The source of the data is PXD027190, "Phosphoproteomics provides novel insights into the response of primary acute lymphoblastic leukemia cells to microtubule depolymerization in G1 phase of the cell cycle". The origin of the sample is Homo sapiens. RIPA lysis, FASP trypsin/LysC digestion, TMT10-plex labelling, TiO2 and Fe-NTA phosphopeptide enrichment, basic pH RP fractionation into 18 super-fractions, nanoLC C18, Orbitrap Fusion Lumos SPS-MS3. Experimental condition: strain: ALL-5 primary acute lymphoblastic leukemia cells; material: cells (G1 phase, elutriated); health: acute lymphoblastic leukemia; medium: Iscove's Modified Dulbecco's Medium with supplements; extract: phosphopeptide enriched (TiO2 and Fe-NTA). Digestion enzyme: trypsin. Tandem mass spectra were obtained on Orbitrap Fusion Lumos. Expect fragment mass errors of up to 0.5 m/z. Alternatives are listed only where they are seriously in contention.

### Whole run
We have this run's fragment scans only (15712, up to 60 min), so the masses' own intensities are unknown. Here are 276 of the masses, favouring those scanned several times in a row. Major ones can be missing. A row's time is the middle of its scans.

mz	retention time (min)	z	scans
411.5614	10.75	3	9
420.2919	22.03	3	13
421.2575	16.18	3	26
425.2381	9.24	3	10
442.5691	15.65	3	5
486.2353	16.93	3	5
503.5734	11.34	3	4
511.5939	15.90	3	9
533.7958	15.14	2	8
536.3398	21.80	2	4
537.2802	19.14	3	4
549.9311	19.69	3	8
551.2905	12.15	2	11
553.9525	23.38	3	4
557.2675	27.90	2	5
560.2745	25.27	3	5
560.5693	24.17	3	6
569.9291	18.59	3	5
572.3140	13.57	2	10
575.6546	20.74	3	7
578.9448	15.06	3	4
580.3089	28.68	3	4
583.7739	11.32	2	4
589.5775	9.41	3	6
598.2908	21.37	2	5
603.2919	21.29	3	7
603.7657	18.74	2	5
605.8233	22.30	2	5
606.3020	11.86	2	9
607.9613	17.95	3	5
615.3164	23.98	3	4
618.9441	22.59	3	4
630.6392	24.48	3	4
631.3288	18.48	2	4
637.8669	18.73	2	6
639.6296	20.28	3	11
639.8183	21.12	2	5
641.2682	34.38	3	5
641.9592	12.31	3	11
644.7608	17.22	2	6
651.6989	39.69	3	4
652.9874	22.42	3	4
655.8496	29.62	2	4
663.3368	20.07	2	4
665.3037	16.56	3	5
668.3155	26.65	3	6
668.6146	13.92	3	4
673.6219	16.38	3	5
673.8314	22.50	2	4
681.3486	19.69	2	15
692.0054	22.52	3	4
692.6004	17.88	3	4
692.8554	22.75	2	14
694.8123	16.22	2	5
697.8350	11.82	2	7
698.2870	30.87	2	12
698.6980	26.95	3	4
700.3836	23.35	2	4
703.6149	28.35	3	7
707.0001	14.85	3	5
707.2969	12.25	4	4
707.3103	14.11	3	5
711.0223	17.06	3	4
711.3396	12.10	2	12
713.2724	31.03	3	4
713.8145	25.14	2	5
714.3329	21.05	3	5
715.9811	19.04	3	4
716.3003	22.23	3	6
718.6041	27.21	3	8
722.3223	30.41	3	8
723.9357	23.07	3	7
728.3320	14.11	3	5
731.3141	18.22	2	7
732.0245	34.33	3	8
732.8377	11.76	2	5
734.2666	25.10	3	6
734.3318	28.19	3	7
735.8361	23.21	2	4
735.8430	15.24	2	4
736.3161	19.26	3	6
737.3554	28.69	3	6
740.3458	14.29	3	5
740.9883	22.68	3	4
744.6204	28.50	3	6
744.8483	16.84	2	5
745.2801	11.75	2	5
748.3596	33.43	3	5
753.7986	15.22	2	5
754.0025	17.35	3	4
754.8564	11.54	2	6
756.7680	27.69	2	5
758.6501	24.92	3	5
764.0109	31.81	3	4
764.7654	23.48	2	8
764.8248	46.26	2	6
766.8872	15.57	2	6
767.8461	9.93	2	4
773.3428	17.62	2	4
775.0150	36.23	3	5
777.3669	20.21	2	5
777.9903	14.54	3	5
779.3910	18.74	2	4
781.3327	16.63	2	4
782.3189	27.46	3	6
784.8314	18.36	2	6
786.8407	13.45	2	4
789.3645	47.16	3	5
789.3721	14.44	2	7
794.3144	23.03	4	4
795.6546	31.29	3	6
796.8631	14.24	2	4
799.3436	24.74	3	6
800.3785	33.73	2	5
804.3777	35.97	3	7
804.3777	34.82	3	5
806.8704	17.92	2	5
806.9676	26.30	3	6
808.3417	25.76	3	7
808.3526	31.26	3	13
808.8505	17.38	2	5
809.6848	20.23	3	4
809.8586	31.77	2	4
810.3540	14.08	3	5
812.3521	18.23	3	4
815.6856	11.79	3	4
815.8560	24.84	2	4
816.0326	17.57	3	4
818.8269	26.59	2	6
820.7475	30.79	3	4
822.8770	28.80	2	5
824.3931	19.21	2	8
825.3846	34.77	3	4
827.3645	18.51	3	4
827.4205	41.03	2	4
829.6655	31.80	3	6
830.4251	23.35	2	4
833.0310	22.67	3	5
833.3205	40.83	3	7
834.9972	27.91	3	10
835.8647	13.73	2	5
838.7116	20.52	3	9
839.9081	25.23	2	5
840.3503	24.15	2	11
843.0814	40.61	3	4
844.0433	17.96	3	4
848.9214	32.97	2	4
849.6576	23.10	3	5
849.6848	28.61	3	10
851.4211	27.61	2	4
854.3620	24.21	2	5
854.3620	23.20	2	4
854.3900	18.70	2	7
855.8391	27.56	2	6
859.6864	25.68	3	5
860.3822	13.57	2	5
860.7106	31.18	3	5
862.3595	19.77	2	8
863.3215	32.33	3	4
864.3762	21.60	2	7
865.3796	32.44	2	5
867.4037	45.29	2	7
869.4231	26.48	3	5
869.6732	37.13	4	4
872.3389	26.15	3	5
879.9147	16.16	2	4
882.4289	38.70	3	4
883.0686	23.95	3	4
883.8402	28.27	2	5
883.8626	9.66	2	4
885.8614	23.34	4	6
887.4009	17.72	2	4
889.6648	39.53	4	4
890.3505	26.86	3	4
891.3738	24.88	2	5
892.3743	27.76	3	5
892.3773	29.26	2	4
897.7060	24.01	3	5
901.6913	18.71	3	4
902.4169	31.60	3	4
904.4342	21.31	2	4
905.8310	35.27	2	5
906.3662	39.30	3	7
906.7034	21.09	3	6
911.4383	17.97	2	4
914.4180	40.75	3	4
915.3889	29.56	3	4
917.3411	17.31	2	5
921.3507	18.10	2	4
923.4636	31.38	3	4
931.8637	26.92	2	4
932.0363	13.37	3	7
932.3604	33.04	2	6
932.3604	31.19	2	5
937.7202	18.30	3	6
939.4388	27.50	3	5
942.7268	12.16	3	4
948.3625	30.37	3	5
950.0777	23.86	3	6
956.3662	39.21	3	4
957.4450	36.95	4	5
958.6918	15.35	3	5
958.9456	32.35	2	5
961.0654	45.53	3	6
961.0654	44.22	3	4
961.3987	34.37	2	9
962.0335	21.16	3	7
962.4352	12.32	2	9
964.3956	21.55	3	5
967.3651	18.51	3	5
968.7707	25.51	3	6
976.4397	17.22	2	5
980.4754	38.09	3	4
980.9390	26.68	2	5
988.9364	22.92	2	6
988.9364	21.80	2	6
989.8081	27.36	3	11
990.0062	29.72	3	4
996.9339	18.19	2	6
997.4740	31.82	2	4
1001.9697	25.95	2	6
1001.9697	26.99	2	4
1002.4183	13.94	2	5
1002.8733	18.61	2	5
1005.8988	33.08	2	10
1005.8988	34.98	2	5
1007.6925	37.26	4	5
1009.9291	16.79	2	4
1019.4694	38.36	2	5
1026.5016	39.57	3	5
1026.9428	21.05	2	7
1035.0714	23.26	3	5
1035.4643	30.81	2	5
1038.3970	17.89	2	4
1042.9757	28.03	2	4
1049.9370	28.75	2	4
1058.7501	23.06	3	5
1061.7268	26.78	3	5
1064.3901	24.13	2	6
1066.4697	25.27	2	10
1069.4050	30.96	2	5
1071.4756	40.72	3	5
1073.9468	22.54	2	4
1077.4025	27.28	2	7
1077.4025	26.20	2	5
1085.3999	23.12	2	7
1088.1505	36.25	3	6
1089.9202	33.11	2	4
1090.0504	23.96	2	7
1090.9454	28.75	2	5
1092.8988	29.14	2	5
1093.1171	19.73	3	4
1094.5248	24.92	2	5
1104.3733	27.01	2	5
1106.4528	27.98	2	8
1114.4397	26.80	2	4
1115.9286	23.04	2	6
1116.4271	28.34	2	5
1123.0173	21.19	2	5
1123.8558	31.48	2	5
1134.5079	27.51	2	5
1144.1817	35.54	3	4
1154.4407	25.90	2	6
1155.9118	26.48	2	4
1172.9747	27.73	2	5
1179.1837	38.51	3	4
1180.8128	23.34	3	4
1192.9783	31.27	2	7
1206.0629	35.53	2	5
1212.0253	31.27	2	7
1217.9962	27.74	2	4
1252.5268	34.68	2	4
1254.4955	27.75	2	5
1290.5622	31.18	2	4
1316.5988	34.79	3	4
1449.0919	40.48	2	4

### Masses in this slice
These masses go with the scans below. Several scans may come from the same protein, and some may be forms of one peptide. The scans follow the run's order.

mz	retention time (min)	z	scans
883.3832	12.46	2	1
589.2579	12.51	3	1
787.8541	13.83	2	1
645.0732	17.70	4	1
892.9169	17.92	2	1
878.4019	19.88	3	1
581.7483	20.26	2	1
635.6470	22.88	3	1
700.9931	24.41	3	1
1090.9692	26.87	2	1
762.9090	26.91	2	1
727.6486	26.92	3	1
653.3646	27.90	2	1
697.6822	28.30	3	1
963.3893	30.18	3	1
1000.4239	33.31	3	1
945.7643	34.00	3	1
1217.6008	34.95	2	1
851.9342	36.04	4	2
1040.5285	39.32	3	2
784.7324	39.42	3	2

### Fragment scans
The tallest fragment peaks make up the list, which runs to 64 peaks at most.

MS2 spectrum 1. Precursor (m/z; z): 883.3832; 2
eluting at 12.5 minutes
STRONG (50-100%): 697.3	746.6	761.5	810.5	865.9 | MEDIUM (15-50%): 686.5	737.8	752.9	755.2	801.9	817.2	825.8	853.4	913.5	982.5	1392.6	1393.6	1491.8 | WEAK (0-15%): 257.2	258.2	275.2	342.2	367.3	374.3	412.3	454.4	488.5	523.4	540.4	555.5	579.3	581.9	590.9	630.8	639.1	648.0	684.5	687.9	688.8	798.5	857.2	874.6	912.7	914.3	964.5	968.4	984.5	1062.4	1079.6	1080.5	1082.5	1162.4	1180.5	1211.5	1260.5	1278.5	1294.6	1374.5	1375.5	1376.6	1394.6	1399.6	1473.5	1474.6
Peak labels: y2 275.2 | y3 374.3 | y4 488.5 | y6 686.5 | y7 853.4 | y9 1082.5 | y12 1399.6 | b1 367.3 | b2 454.4 | b3 555.5 | b4 684.5 | b5 798.5 | b6 913.5 | b7 1080.5 | b10 1392.6 | b11 1491.8 | b11^2 746.6 | b12^2 810.5 | y2-18 257.2 | y9-98 984.5 | b7-98 982.5 | b7-18 1062.4 | b8-98 1079.6 | b8-98^2 540.4 | b9-98 1180.5 | b9-18 1260.5 | b10-18 1374.5 | b10-98^2 648.0 | b10-18^2 687.9 | b11-98 1393.6 | b12-98^2 761.5 | parent-18^2 874.6 | b6 isotope 914.3 | b11-98 isotope 1394.6
Call: [+229.1629]-HSTENDS[+79.9663]PTNVQQ - high
Source protein: Protein farnesyltransferase/geranylgeranyltransferase type-1 subunit alpha (FNTA, P49354)

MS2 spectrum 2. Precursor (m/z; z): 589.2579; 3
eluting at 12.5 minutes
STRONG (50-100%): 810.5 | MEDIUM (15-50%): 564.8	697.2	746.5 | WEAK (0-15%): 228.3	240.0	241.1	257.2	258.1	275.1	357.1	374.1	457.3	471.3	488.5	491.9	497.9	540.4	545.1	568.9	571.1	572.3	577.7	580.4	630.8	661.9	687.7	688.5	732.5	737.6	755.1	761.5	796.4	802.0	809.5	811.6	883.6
Same neutral mass as scan 1, in a different charge state and at about the same time. Recurring here: scan 1's b11^2, b12^2, y2 and y3.
Peak labels: y2 275.1 | y3 374.1 | b6^2 457.3 | b11^2 746.5 | b12^2 810.5 | y2-18 257.2 | y2-17 258.1 | y5-18 571.1 | b7-98^2 491.9 | b8-98^2 540.4 | b9-18^2 630.8 | b12-98^2 761.5 | b11-98^2 or b10^2 697.2
Call: [+229.1629]-HSTENDS[+79.9663]PTNVQQ - high
Source protein: Protein farnesyltransferase/geranylgeranyltransferase type-1 subunit alpha (FNTA, P49354)

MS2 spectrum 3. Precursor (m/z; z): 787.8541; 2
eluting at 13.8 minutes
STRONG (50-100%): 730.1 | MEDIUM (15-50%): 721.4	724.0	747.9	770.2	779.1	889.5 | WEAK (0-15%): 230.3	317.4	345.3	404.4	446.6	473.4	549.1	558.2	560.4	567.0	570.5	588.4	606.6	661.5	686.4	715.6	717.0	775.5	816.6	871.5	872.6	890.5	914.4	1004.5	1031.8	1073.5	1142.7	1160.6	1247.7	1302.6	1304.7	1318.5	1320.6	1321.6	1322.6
Peak labels: y3 345.3 | y5 560.4 | y6 661.5 | y7 775.5 | y8 889.5 | y9 1004.5 | b1 317.4 | b2 404.4 | b4 686.4 | y8-18 871.5 | y10-98 1073.5 | y11-98 1160.6 | b3-98 473.4 | b4-98 588.4 | b6-98 816.6 | parent-18^2 779.1 | y8 isotope 890.5
Call: [+229.1629]-SSS[+79.9663]DNNTNTLGR - fairly high / [+229.1629]-SS[+79.9663]SDNNTNTLGR - very low
Source protein: E3 ubiquitin-protein ligase HECTD1 (HECTD1, Q9ULT8)

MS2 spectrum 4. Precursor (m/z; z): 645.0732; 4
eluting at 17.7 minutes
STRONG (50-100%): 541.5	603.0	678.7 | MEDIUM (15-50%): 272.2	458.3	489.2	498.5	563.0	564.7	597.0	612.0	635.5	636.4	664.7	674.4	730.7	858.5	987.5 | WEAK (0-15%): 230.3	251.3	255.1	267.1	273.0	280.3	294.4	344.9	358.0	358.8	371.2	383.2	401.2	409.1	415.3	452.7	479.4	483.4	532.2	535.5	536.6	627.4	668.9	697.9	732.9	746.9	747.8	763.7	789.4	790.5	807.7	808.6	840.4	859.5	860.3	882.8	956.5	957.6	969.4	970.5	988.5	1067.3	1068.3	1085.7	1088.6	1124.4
Peak labels: y2 272.2 | y3 371.2 | y4 458.3 | y6 674.4 | y7 789.4 | y8 956.5 | y9 1085.7 | y10^2 612.0 | b2^2 358.8 | b3^2 415.3 | b5^2 536.6 | b8^2 678.7 | b9^2 746.9 | b9^3 498.5 | b12^3 635.5 | y2-17 255.1 | y8-98 858.5 | y10-98^2 563.0 | y16-98^2 882.8 | b11-98^3 or b6^2 564.7 | b12-98^3 or y10-18^2 603.0 | y17^3 or b13^3 664.7 | y7 isotope 790.5 | y8-98 isotope 859.5
Call: [+229.1629]-K[+229.1629]EIQNGNLHES[+79.9663]DSESVPR - high
Source protein: Kinectin (KTN1, Q86UP2)

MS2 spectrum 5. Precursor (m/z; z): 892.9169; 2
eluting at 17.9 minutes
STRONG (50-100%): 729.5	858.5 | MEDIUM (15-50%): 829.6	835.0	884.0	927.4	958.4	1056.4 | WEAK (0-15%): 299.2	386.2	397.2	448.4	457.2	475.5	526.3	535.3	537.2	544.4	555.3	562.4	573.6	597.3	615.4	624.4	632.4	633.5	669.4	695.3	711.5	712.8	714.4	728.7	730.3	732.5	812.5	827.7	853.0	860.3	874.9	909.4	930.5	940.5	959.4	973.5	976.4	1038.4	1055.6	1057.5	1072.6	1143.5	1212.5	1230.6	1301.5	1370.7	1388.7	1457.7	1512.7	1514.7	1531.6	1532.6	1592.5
Peak labels: none made
Call: unknown

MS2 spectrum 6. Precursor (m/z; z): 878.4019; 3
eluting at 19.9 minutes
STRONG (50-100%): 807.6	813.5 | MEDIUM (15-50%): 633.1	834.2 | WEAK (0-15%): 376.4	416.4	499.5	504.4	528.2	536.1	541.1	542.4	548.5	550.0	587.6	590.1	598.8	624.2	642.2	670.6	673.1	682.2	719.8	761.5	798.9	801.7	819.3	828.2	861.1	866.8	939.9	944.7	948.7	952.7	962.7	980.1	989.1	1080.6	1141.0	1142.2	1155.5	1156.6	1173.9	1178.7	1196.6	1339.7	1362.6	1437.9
Peak labels: y6 962.7 | y8 1173.9 | y8^2 587.6 | y10 1437.9 | y10^2 719.8 | b6 939.9 | y15-98^3 633.1 | b3-98 542.4 | b5-18 807.6 | b7-98^2 499.5 | b8-98^2 550.0 | b9-98^2 598.8 | b10-98^2 682.2
Call: [+229.1629]-WGS[+79.9663]QGNRTPS[+79.9663]PNSNEQQK[+229.1629] - fairly high
Source protein: Differentially expressed in FDCP 6 homolog (DEF6, Q9H4E7)

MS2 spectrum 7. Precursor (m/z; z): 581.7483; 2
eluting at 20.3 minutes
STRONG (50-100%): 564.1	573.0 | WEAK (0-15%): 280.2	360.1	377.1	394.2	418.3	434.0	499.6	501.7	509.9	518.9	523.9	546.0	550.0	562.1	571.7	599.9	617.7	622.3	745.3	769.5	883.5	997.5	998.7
Peak labels: y2 280.2 | y3 394.2 | b2 418.3 | b4 622.3 | b5 769.5 | b6 883.5 | b7 997.5 | y3-17 377.1 | parent-18^2 573.0
Call: [+229.1629]-GMM[+15.9949]GFNNM[+15.9949] - fairly high / [+229.1629]-GM[+15.9949]MGFNNM[+15.9949] - very low
Source protein: Signal recognition particle subunit SRP54 (SRP54, P61011)

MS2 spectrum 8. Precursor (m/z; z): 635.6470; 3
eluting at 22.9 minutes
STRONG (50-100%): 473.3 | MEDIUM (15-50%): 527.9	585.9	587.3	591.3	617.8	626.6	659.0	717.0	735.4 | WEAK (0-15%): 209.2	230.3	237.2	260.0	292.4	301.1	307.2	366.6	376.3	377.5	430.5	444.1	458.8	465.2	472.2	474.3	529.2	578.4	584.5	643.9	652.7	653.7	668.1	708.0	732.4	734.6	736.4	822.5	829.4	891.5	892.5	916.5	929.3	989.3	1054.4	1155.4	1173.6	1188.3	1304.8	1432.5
Peak labels: y1 376.3 | y2 473.3 | y2^2 237.2 | y4^2 366.6 | y6 916.5 | y6^2 458.8 | y8^2 585.9 | b5 735.4 | b6 822.5 | b7 989.3 | b9^2 587.3 | b10^2 652.7 | b11^2 717.0 | y3-17 584.5 | b7-98 891.5 | b9-18^2 578.4 | b10-18^2 643.9 | b11-98^2 668.1 | b11-18^2 708.0 | y1 isotope 377.5 | y2 isotope 474.3 | b5 isotope 736.4 | b7-98 isotope 892.5
Call: [+229.1629]-VTSSMSS[+79.9663]PSMQPK[+229.1629] - fairly high
Source protein: Liprin-alpha-1 (PPFIA1, Q13136)

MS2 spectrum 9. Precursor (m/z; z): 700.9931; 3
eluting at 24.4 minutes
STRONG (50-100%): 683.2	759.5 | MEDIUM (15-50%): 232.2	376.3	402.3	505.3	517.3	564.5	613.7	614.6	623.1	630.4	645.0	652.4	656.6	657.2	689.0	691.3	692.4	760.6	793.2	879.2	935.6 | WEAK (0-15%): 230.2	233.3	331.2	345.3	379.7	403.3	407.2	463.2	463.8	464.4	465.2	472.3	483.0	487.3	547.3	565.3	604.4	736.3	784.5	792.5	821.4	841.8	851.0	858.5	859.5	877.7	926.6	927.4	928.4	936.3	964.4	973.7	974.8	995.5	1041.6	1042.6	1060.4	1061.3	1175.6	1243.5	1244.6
Peak labels: y2 232.2 | y3 345.3 | y4 402.3 | y5 517.3 | y6 630.4 | y7 759.5 | y8 858.5 | y10 1060.4 | b1 331.2 | b3 505.3 | b7 927.4 | b8 1041.6 | b10 1243.5 | b12^2 736.3 | b13^2 793.2 | b15^2 879.2 | b16^2 935.6 | b11-98 1244.6 | b16-18^2 926.6 | y9^2 or b3-18 487.3 | b11-98^2 or y12^2 623.1 | y4 isotope 403.3 | y7 isotope 760.6 | y8 isotope 859.5 | b7 isotope 928.4
Call: [+229.1629]-TSSSS[+79.9663]PANSDVEIDGIGR - medium / [+229.1629]-TSSS[+79.9663]SPANSDVEIDGIGR - very low / [+229.1629]-TSS[+79.9663]SSPANSDVEIDGIGR - very low / [+229.1629]-TS[+79.9663]SSSPANSDVEIDGIGR - very low
Source protein: Zinc finger C3H1 domain-containing protein (ZFC3H1, O60293)

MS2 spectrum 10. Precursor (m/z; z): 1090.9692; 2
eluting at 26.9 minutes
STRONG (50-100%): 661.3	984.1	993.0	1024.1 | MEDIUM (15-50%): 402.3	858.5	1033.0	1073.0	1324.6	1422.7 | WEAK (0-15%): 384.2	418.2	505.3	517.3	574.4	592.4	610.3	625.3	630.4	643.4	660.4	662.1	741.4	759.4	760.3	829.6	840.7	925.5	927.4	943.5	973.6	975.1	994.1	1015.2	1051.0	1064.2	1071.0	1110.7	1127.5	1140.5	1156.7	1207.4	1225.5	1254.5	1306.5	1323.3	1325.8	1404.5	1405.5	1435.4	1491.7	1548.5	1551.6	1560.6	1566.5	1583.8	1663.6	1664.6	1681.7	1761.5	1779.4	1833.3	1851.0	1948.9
Peak labels: y4 402.3 | y5 517.3 | y6 630.4 | y8 858.5 | y9 973.6 | y10 1140.5 | y11 1254.5 | y13 1422.7 | b2 418.2 | b3 505.3 | b4 592.4 | b7 927.4 | b12 1551.6 | y11-98 1156.7 | y14-98 1491.7 | b4-18 574.4 | b5-98 661.3 | b7-98 829.6 | b8-98 943.5 | b9-98 1110.7 | b10-98 1225.5 | b10-17 1306.5 | b11-17 1405.5 | b14-98 1681.7 | y7 or b5 759.4 | b11-98 or y13-98 1324.6
Call: [+229.1629]-TSSSS[+79.9663]PANS[+79.9663]DVEIDGIGR - high
Source protein: Zinc finger C3H1 domain-containing protein (ZFC3H1, O60293)

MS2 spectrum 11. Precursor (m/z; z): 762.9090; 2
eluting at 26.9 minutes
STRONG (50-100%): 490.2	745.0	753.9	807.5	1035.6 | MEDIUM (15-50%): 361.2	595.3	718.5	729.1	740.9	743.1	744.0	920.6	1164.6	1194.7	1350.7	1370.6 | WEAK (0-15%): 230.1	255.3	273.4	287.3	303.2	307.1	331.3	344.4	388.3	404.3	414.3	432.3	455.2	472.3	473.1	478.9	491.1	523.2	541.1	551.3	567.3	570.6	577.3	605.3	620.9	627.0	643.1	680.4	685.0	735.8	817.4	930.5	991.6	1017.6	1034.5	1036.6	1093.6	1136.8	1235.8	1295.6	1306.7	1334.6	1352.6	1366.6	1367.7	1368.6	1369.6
Peak labels: y3 361.2 | y4 490.2 | y5 605.3 | y6 718.5 | y7 817.4 | y8 930.5 | y9 1093.6 | y10 1194.7 | b1 331.3 | b2 432.3 | b3 595.3 | b5 807.5 | b6 920.6 | b7 1035.6 | b8 1164.6 | b9 1235.8 | b10 1350.7 | y4-18 472.3 | b2-18 414.3 | b3-18 577.3 | b7-18 1017.6 | a2 404.3 | a3 567.3 | a4 680.4 | parent-18^2 753.9 | y4 isotope 491.1 | b7 isotope 1036.6
Call: [+229.1629]-TTYLVLDEADR - high
Source protein: Probable ATP-dependent RNA helicase DDX5 (DDX5, P17844)

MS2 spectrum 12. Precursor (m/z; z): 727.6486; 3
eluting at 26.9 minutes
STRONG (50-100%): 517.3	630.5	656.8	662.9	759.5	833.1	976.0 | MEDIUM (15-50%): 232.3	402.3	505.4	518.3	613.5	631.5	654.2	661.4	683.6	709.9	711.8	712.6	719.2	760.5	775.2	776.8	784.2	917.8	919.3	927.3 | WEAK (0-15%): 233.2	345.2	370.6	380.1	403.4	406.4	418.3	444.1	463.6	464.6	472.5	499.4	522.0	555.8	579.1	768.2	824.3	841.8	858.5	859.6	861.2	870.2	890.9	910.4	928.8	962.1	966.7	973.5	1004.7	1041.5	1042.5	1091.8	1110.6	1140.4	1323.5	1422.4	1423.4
Same neutral mass as scan 10, at another charge and at about the same time. Recurring here: that scan's b2, b3, y4, y5, y6, y8, y9 and y10.
Peak labels: y2 232.3 | y3 345.2 | y4 402.3 | y5 517.3 | y6 630.5 | y7 759.5 | y8 858.5 | y9 973.5 | y10 1140.4 | b2 418.3 | b3 505.4 | b8 1041.5 | b10 1323.5 | b12^2 776.8 | b13^2 833.1 | b15^2 919.3 | y5-18 499.4 | y10-98^2 522.0 | y11-98^2 579.1 | b5-98 661.4 | b9-98 1110.6 | b9-98^2 555.8 | b13-98^2 784.2 | b15-98^2 870.2 | b10-98^2 or y6-17 613.5 | b11^2 or y13^2 711.8 | y4 isotope 403.4 | y5 isotope 518.3 | y6 isotope 631.5 | y7 isotope 760.5 | y8 isotope 859.6
Call: [+229.1629]-TSSSS[+79.9663]PANS[+79.9663]DVEIDGIGR - low / [+229.1629]-TSSS[+79.9663]SPANS[+79.9663]DVEIDGIGR - very low / [+229.1629]-TSS[+79.9663]SSPANS[+79.9663]DVEIDGIGR - very low
Source protein: Zinc finger C3H1 domain-containing protein (ZFC3H1, O60293)

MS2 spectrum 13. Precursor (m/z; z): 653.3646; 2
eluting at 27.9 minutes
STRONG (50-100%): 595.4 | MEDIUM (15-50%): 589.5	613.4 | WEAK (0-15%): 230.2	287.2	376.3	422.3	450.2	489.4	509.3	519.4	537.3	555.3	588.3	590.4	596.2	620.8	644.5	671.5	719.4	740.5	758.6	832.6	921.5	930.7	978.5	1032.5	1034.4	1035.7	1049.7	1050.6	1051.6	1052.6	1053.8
Peak labels: y1 376.3 | y2 489.4 | b1 287.2 | b2 450.2 | b3 537.3 | y4-98 671.5 | y5-98 758.6 | y6-98 921.5 | b5-98 719.4 | b6-98 832.6 | a2 422.3 | a3 509.3 | parent-18^2 644.5
Call: [+229.1629]-GYSS[+79.9663]LLK[+229.1629] - fairly high
Source protein: Probable ATP-dependent RNA helicase DDX5 (DDX5, P17844)

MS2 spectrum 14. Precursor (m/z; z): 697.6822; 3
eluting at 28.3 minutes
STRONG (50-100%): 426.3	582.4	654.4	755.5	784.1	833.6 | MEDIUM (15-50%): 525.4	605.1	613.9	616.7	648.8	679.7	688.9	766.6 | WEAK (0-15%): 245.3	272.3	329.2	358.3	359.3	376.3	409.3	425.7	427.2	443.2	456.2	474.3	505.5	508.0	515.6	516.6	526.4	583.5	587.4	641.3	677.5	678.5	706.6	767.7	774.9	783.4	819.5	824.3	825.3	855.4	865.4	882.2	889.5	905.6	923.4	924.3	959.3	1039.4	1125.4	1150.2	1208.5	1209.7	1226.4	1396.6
Peak labels: y2 272.3 | y3 329.2 | y4 426.3 | y5 525.4 | y6 582.4 | y8 766.6 | b1 358.3 | b6 923.4 | b8 1125.4 | b9^2 613.9 | b12^2 755.5 | b13^2 784.1 | b14^2 833.6 | y4-17 409.3 | y7-18 677.5 | b6-18 905.6 | b9-18 1208.5 | b10-18^2 654.4 | b12-98^2 706.6 | b13-18^2 774.9 | b1 isotope 359.3 | y4 isotope 427.2 | y5 isotope 526.4 | y6 isotope 583.5 | y8 isotope 767.7 | b6 isotope 924.3
Call: [+229.1629]-QPS[+79.9663]DSVSDTVALGVPGPR - low / [+229.1629]-QPSDS[+79.9663]VSDTVALGVPGPR - low
Source protein: Phosphofurin acidic cluster sorting protein 2 (PACS2, Q86VP3)

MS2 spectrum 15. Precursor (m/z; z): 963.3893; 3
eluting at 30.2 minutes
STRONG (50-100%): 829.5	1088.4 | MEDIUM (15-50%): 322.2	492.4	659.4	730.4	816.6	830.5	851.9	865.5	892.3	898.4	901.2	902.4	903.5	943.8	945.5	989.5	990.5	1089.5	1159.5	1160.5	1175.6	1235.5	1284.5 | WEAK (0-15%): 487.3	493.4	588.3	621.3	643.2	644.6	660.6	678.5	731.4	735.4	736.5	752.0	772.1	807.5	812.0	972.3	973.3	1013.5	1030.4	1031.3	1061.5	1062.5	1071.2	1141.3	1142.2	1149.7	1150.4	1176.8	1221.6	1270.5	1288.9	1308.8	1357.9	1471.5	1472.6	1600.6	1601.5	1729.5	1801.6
Peak labels: y2 322.2 | y4 492.4 | y5 621.3 | y6 678.5 | y7 735.4 | y8 902.4 | y10 1088.4 | y11 1159.5 | y12^2 644.6 | y18^2 1030.4 | b2 487.3 | b3 588.3 | b4 659.4 | b5 730.4 | b6 829.5 | b7 989.5 | b9 1175.6 | b11 1471.5 | b12 1600.6 | b13^2 865.5 | b14^2 901.2 | y9-18 1013.5 | y10-98 990.5 | y11-98 1061.5 | y12-18 1270.5 | y13-98^2 660.6 | y17-98 1801.6 | b12-98^2 752.0 | b13-98^2 816.6 | b14-98^2 851.9 | b22-98^2 1235.5 | b23-98^2 1308.8 | b14-18^2 or b14-17^2 892.3 | y9 or y19-98^2 1031.3 | y4 isotope 493.4 | b5 isotope 731.4 | b6 isotope 830.5 | y8 isotope 903.5 | y11-98 isotope 1062.5 | y10 isotope 1089.5 | y11 isotope 1160.5 | b9 isotope 1176.8 | b11 isotope 1472.6 | b12 isotope 1601.5
Call: [+229.1629]-QETAAVC[+57.0215]GET[+79.9663]DEEAGES[+79.9663]GGEGIFR - high
Source protein: Proline-rich protein 12 (PRR12, Q9ULL5)

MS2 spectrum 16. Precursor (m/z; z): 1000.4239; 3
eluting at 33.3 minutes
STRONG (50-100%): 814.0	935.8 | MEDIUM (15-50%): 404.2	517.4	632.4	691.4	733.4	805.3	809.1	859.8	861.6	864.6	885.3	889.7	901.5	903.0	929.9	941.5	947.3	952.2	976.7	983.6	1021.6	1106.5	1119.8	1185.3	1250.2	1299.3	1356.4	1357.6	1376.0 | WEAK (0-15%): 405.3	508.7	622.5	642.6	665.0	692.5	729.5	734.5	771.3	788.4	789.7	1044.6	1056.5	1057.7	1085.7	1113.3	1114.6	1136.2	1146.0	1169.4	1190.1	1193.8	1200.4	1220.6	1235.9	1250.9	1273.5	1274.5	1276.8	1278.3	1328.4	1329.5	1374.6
Peak labels: y5 517.4 | y6 632.4 | y7 733.4 | y8 861.6 | y11^2 665.0 | y12^2 729.5 | b4 622.5 | b8 1056.5 | b10 1273.5 | b11 1374.6 | b5-98 691.4 | b5-18 771.3 | b6-98 788.4 | b7-98 901.5 | b22-98^2 1278.3 | y4 or b2 404.2 | b5-98 isotope 692.5 | y7 isotope 734.5 | b10 isotope 1274.5
Call: [+229.1629]-SSAFS[+79.9663]PLGGC[+57.0215]TPAEC[+57.0215]FC[+57.0215]QTDIGGDR - medium / [+229.1629]-SS[+79.9663]AFSPLGGC[+57.0215]TPAEC[+57.0215]FC[+57.0215]QTDIGGDR - very low / [+229.1629]-S[+79.9663]SAFSPLGGC[+57.0215]TPAEC[+57.0215]FC[+57.0215]QTDIGGDR - very low
Source protein: A-kinase anchor protein 11 (AKAP11, Q9UKA4)

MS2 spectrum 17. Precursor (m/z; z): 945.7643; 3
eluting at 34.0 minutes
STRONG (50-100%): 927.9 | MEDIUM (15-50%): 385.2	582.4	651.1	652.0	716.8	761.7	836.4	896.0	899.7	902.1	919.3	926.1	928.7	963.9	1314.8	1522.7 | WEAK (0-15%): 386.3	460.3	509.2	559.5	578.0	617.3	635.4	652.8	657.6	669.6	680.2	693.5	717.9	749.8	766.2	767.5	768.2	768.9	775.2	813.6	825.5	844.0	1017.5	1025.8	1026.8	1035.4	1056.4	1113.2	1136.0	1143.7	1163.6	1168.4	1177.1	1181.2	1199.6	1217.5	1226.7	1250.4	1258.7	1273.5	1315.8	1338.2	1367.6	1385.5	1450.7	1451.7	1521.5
Peak labels: y3 385.2 | y5 680.2 | y6 767.5 | y9 1056.4 | y12^2 657.6 | y13 1385.5 | y13^2 693.5 | y14^2 749.8 | b6 919.3 | b6^2 460.3 | b8 1163.6 | b9 1250.4 | b11 1450.7 | b12^2 761.7 | y7-18 836.4 | y13-18 1367.6 | b3-17 617.3 | b20-98^2 1113.2 | b21-98^2 1177.1 | y5-98 or b8^2 582.4 | y3 isotope 386.3
Call: [+229.1629]-EQFGNNPFSSLAGNSDSSSS[+79.9663]QPLR - low / [+229.1629]-EQFGNNPFSSLAGNSDSSS[+79.9663]SQPLR - very low / [+229.1629]-EQFGNNPFSSLAGNSDSS[+79.9663]SSQPLR - very low / [+229.1629]-EQFGNNPFSSLAGNSDS[+79.9663]SSSQPLR - very low
Source protein: Ubiquilin-4 (UBQLN4, Q9NRR5)

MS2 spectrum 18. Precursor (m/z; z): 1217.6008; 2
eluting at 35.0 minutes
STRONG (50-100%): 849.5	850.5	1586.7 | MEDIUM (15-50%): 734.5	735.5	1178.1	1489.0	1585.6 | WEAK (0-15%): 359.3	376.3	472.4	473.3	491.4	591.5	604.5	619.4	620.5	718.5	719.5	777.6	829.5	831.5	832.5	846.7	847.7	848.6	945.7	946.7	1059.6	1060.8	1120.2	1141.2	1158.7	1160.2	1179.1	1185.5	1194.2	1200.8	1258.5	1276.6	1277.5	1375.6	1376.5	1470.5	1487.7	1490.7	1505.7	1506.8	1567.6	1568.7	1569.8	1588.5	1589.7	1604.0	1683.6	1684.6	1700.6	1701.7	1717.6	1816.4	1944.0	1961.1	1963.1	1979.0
Peak labels: y1 376.3 | y2 491.4 | y3 604.5 | y4 718.5 | y5 846.7 | y6 945.7 | y7 1059.6 | y8 1158.7 | y10 1489.0 | y11 1585.6 | y14 1963.1 | b2 472.4 | b3 619.4 | b4 734.5 | b5 849.5 | b8 1276.6 | b9 1375.6 | b14 1944.0 | y5-17 829.5 | y11-98 1487.7 | y11-17 1568.7 | b5-18 831.5 | b8-18 1258.5 | b11-98 1490.7 | b15-98 1961.1 | a3 591.5 | b3 isotope 620.5 | y4 isotope 719.5 | b4 isotope 735.5 | y5 isotope 847.7 | b5 isotope 850.5 | y11-17 isotope 1569.8
Call: [+229.1629]-ELFDDPS[+79.9663]YVNVQNLDK[+229.1629] - high
Source protein: SHC-transforming protein 1 (SHC1, P29353)

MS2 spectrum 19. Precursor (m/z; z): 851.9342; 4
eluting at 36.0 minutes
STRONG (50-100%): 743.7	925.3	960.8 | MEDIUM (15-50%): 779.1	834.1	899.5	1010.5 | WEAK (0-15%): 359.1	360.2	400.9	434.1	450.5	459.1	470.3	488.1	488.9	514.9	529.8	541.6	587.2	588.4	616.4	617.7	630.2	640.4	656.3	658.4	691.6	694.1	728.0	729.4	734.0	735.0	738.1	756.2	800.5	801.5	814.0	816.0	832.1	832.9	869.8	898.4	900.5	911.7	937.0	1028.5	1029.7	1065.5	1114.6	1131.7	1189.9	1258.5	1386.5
Peak labels: y17^2 960.8 | b4 616.4 | b5 729.4 | b6 800.5 | b7 899.5 | b8 1028.5 | b12^2 743.7 | y10-98 1131.7 | y17-98^2 911.7 | y16^2 or b16^2 925.3 | b8-18 or y18^2 1010.5 | b6 isotope 801.5
Call: [+229.1629]-LSDALAVEDDQVAPVPLNVVETSS[+79.9663]SVRER - very low / [+229.1629]-LSDALAVEDDQVAPVPLNVVETS[+79.9663]SSVRER - very low / [+229.1629]-LSDALAVEDDQVAPVPLNVVETSSS[+79.9663]VRER - very low
Source protein: Kinectin (KTN1, Q86UP2)

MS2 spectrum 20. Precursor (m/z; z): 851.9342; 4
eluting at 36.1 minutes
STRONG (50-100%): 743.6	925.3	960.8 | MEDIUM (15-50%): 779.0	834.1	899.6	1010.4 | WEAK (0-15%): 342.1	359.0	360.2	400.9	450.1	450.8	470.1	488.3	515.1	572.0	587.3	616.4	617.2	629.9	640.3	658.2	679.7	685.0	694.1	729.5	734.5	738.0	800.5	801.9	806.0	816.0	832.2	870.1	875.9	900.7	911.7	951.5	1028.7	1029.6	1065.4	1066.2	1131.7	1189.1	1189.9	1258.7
Peak labels: y16^2 925.3 | y16^3 617.2 | y17^2 960.8 | y18^2 1010.4 | b5 729.5 | b6 800.5 | b7 899.6 | b8 1028.7 | b10 1258.7 | b12^2 743.6 | y16-98^2 875.9 | y17-98^2 911.7 | b7 isotope 900.7 | b8 isotope 1029.6
Call: [+229.1629]-LSDALAVEDDQVAPVPLNVVETSS[+79.9663]SVRER - very low / [+229.1629]-LSDALAVEDDQVAPVPLNVVETS[+79.9663]SSVRER - very low / [+229.1629]-LSDALAVEDDQVAPVPLNVVETSSS[+79.9663]VRER - very low
Source protein: Kinectin (KTN1, Q86UP2)

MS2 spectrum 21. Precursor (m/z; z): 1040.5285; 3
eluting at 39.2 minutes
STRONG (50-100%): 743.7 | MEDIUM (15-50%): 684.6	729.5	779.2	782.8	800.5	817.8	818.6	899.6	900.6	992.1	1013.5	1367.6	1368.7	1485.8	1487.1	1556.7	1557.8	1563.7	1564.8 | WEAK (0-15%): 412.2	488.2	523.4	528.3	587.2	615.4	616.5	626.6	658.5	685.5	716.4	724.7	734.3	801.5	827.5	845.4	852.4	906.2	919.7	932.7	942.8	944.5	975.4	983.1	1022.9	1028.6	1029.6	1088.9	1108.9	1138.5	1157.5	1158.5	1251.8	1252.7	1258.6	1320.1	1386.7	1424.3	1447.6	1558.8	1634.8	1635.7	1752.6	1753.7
Peak labels: y4 528.3 | y5 615.4 | y6 716.4 | y7 845.4 | y8 944.5 | y10 1157.5 | y12 1367.6 | y12^2 684.6 | y14 1563.7 | y14^2 782.8 | y15 1634.8 | y15^2 817.8 | b4 616.5 | b5 729.5 | b6 800.5 | b7 899.6 | b8 1028.6 | b10 1258.6 | b11 1386.7 | b12 1485.8 | b12^2 743.7 | b13 1556.7 | b13^2 779.2 | b19^2 1088.9 | b20^2 1138.5 | b2-18 412.2 | b14^2 or y7-18 827.5 | b6 isotope 801.5 | b7 isotope 900.6 | b8 isotope 1029.6 | y10 isotope 1158.5 | y12 isotope 1368.7 | b13 isotope 1557.8 | y14 isotope 1564.8 | y15 isotope 1635.7
Call: [+229.1629]-LSDALAVEDDQVAPVPLNVVETSS[+79.9663]SVR - very low / [+229.1629]-LSDALAVEDDQVAPVPLNVVETSSS[+79.9663]VR - very low / [+229.1629]-LSDALAVEDDQVAPVPLNVVETS[+79.9663]SSVR - very low
Source protein: Kinectin (KTN1, Q86UP2)

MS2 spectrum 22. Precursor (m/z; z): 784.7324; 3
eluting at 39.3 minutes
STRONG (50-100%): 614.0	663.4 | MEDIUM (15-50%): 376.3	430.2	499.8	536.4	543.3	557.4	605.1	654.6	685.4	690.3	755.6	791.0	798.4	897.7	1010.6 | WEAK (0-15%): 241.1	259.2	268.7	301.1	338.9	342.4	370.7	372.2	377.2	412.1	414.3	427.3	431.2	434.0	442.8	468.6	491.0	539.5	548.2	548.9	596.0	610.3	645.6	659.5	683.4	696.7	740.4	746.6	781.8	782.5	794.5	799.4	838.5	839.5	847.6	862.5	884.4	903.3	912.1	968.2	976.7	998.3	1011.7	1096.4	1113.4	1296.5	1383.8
Peak labels: none made
Call: unknown

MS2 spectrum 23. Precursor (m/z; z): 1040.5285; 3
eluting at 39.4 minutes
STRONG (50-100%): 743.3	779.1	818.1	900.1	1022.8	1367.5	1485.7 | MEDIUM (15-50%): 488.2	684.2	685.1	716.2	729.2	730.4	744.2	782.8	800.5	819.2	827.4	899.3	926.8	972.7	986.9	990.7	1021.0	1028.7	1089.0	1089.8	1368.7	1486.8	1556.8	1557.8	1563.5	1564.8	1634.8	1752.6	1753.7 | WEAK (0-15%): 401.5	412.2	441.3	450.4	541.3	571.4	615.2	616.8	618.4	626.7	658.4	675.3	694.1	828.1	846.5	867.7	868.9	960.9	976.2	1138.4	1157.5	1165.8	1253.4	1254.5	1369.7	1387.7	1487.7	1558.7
Peak labels: y3 441.3 | y5 615.2 | y6 716.2 | y10 1157.5 | y12 1367.5 | y12^2 684.2 | y14 1563.5 | y14^2 782.8 | y15 1634.8 | y15^2 818.1 | y16^2 867.7 | b5 729.2 | b6 800.5 | b7 899.3 | b7^2 450.4 | b8 1028.7 | b12 1485.7 | b12^2 743.3 | b13 1556.8 | b13^2 779.1 | b19^2 1089.0 | b20^2 1138.4 | y6-98 618.4 | y8-98 846.5 | b2-18 412.2 | b14^2 or y7-18 827.4 | y12 isotope 1368.7 | b12 isotope 1486.8 | b13 isotope 1557.8
Call: [+229.1629]-LSDALAVEDDQVAPVPLNVVETSSS[+79.9663]VR - low / [+229.1629]-LSDALAVEDDQVAPVPLNVVETSS[+79.9663]SVR - very low / [+229.1629]-LSDALAVEDDQVAPVPLNVVETS[+79.9663]SSVR - very low
Source protein: Kinectin (KTN1, Q86UP2)

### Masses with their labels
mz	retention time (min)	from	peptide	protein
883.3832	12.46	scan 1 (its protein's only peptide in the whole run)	[+229.1629]-HSTENDS[+79.9663]PTNVQQ	FNTA (rests on one peptide)
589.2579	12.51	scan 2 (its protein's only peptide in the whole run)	[+229.1629]-HSTENDS[+79.9663]PTNVQQ	FNTA (rests on one peptide)
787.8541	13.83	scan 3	[+229.1629]-SSS[+79.9663]DNNTNTLGR (site uncertain)	HECTD1
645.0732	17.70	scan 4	[+229.1629]-K[+229.1629]EIQNGNLHES[+79.9663]DSESVPR	KTN1
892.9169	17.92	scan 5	no label	-
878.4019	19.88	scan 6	[+229.1629]-WGS[+79.9663]QGNRTPS[+79.9663]PNSNEQQK[+229.1629]	DEF6
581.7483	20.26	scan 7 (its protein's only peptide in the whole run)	[+229.1629]-GMM[+15.9949]GFNNM[+15.9949] (site uncertain)	SRP54 (rests on one peptide)
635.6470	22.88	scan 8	[+229.1629]-VTSSMSS[+79.9663]PSMQPK[+229.1629]	PPFIA1
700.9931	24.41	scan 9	[+229.1629]-TSSSS[+79.9663]PANSDVEIDGIGR (site uncertain)	ZFC3H1
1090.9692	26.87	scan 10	[+229.1629]-TSSSS[+79.9663]PANS[+79.9663]DVEIDGIGR	ZFC3H1
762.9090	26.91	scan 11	[+229.1629]-TTYLVLDEADR	DDX5
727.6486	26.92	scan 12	[+229.1629]-TSSSS[+79.9663]PANS[+79.9663]DVEIDGIGR (site uncertain)	ZFC3H1
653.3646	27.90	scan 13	[+229.1629]-GYSS[+79.9663]LLK[+229.1629]	DDX5
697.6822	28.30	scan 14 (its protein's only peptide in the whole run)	[+229.1629]-QPS[+79.9663]DSVSDTVALGVPGPR (site uncertain)	PACS2 (rests on one peptide)
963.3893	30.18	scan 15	[+229.1629]-QETAAVC[+57.0215]GET[+79.9663]DEEAGES[+79.9663]GGEGIFR	PRR12
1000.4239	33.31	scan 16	[+229.1629]-SSAFS[+79.9663]PLGGC[+57.0215]TPAEC[+57.0215]FC[+57.0215]QTDIGGDR (site uncertain)	AKAP11
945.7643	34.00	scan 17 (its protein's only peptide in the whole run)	[+229.1629]-EQFGNNPFSSLAGNSDSSSS[+79.9663]QPLR (site uncertain)	UBQLN4 (rests on one peptide)
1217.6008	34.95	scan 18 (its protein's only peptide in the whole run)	[+229.1629]-ELFDDPS[+79.9663]YVNVQNLDK[+229.1629]	SHC1 (rests on one peptide)
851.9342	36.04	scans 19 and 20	[+229.1629]-LSDALAVEDDQVAPVPLNVVETSS[+79.9663]SVRER (site uncertain)	KTN1
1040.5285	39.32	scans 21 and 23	[+229.1629]-LSDALAVEDDQVAPVPLNVVETSSS[+79.9663]VR (site uncertain)	KTN1
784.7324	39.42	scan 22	no label	-

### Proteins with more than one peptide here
- Scans 4, 19, 20, 21 and 23: 3 peptides of Kinectin (KTN1, Q86UP2). These scans cover residues 65-82 and 86-114 of its 1357 residues.
- Scans 11 and 13: 2 peptides of Probable ATP-dependent RNA helicase DDX5 (DDX5, P17844). These scans cover residues 242-252 and 517-523 of its 614 residues.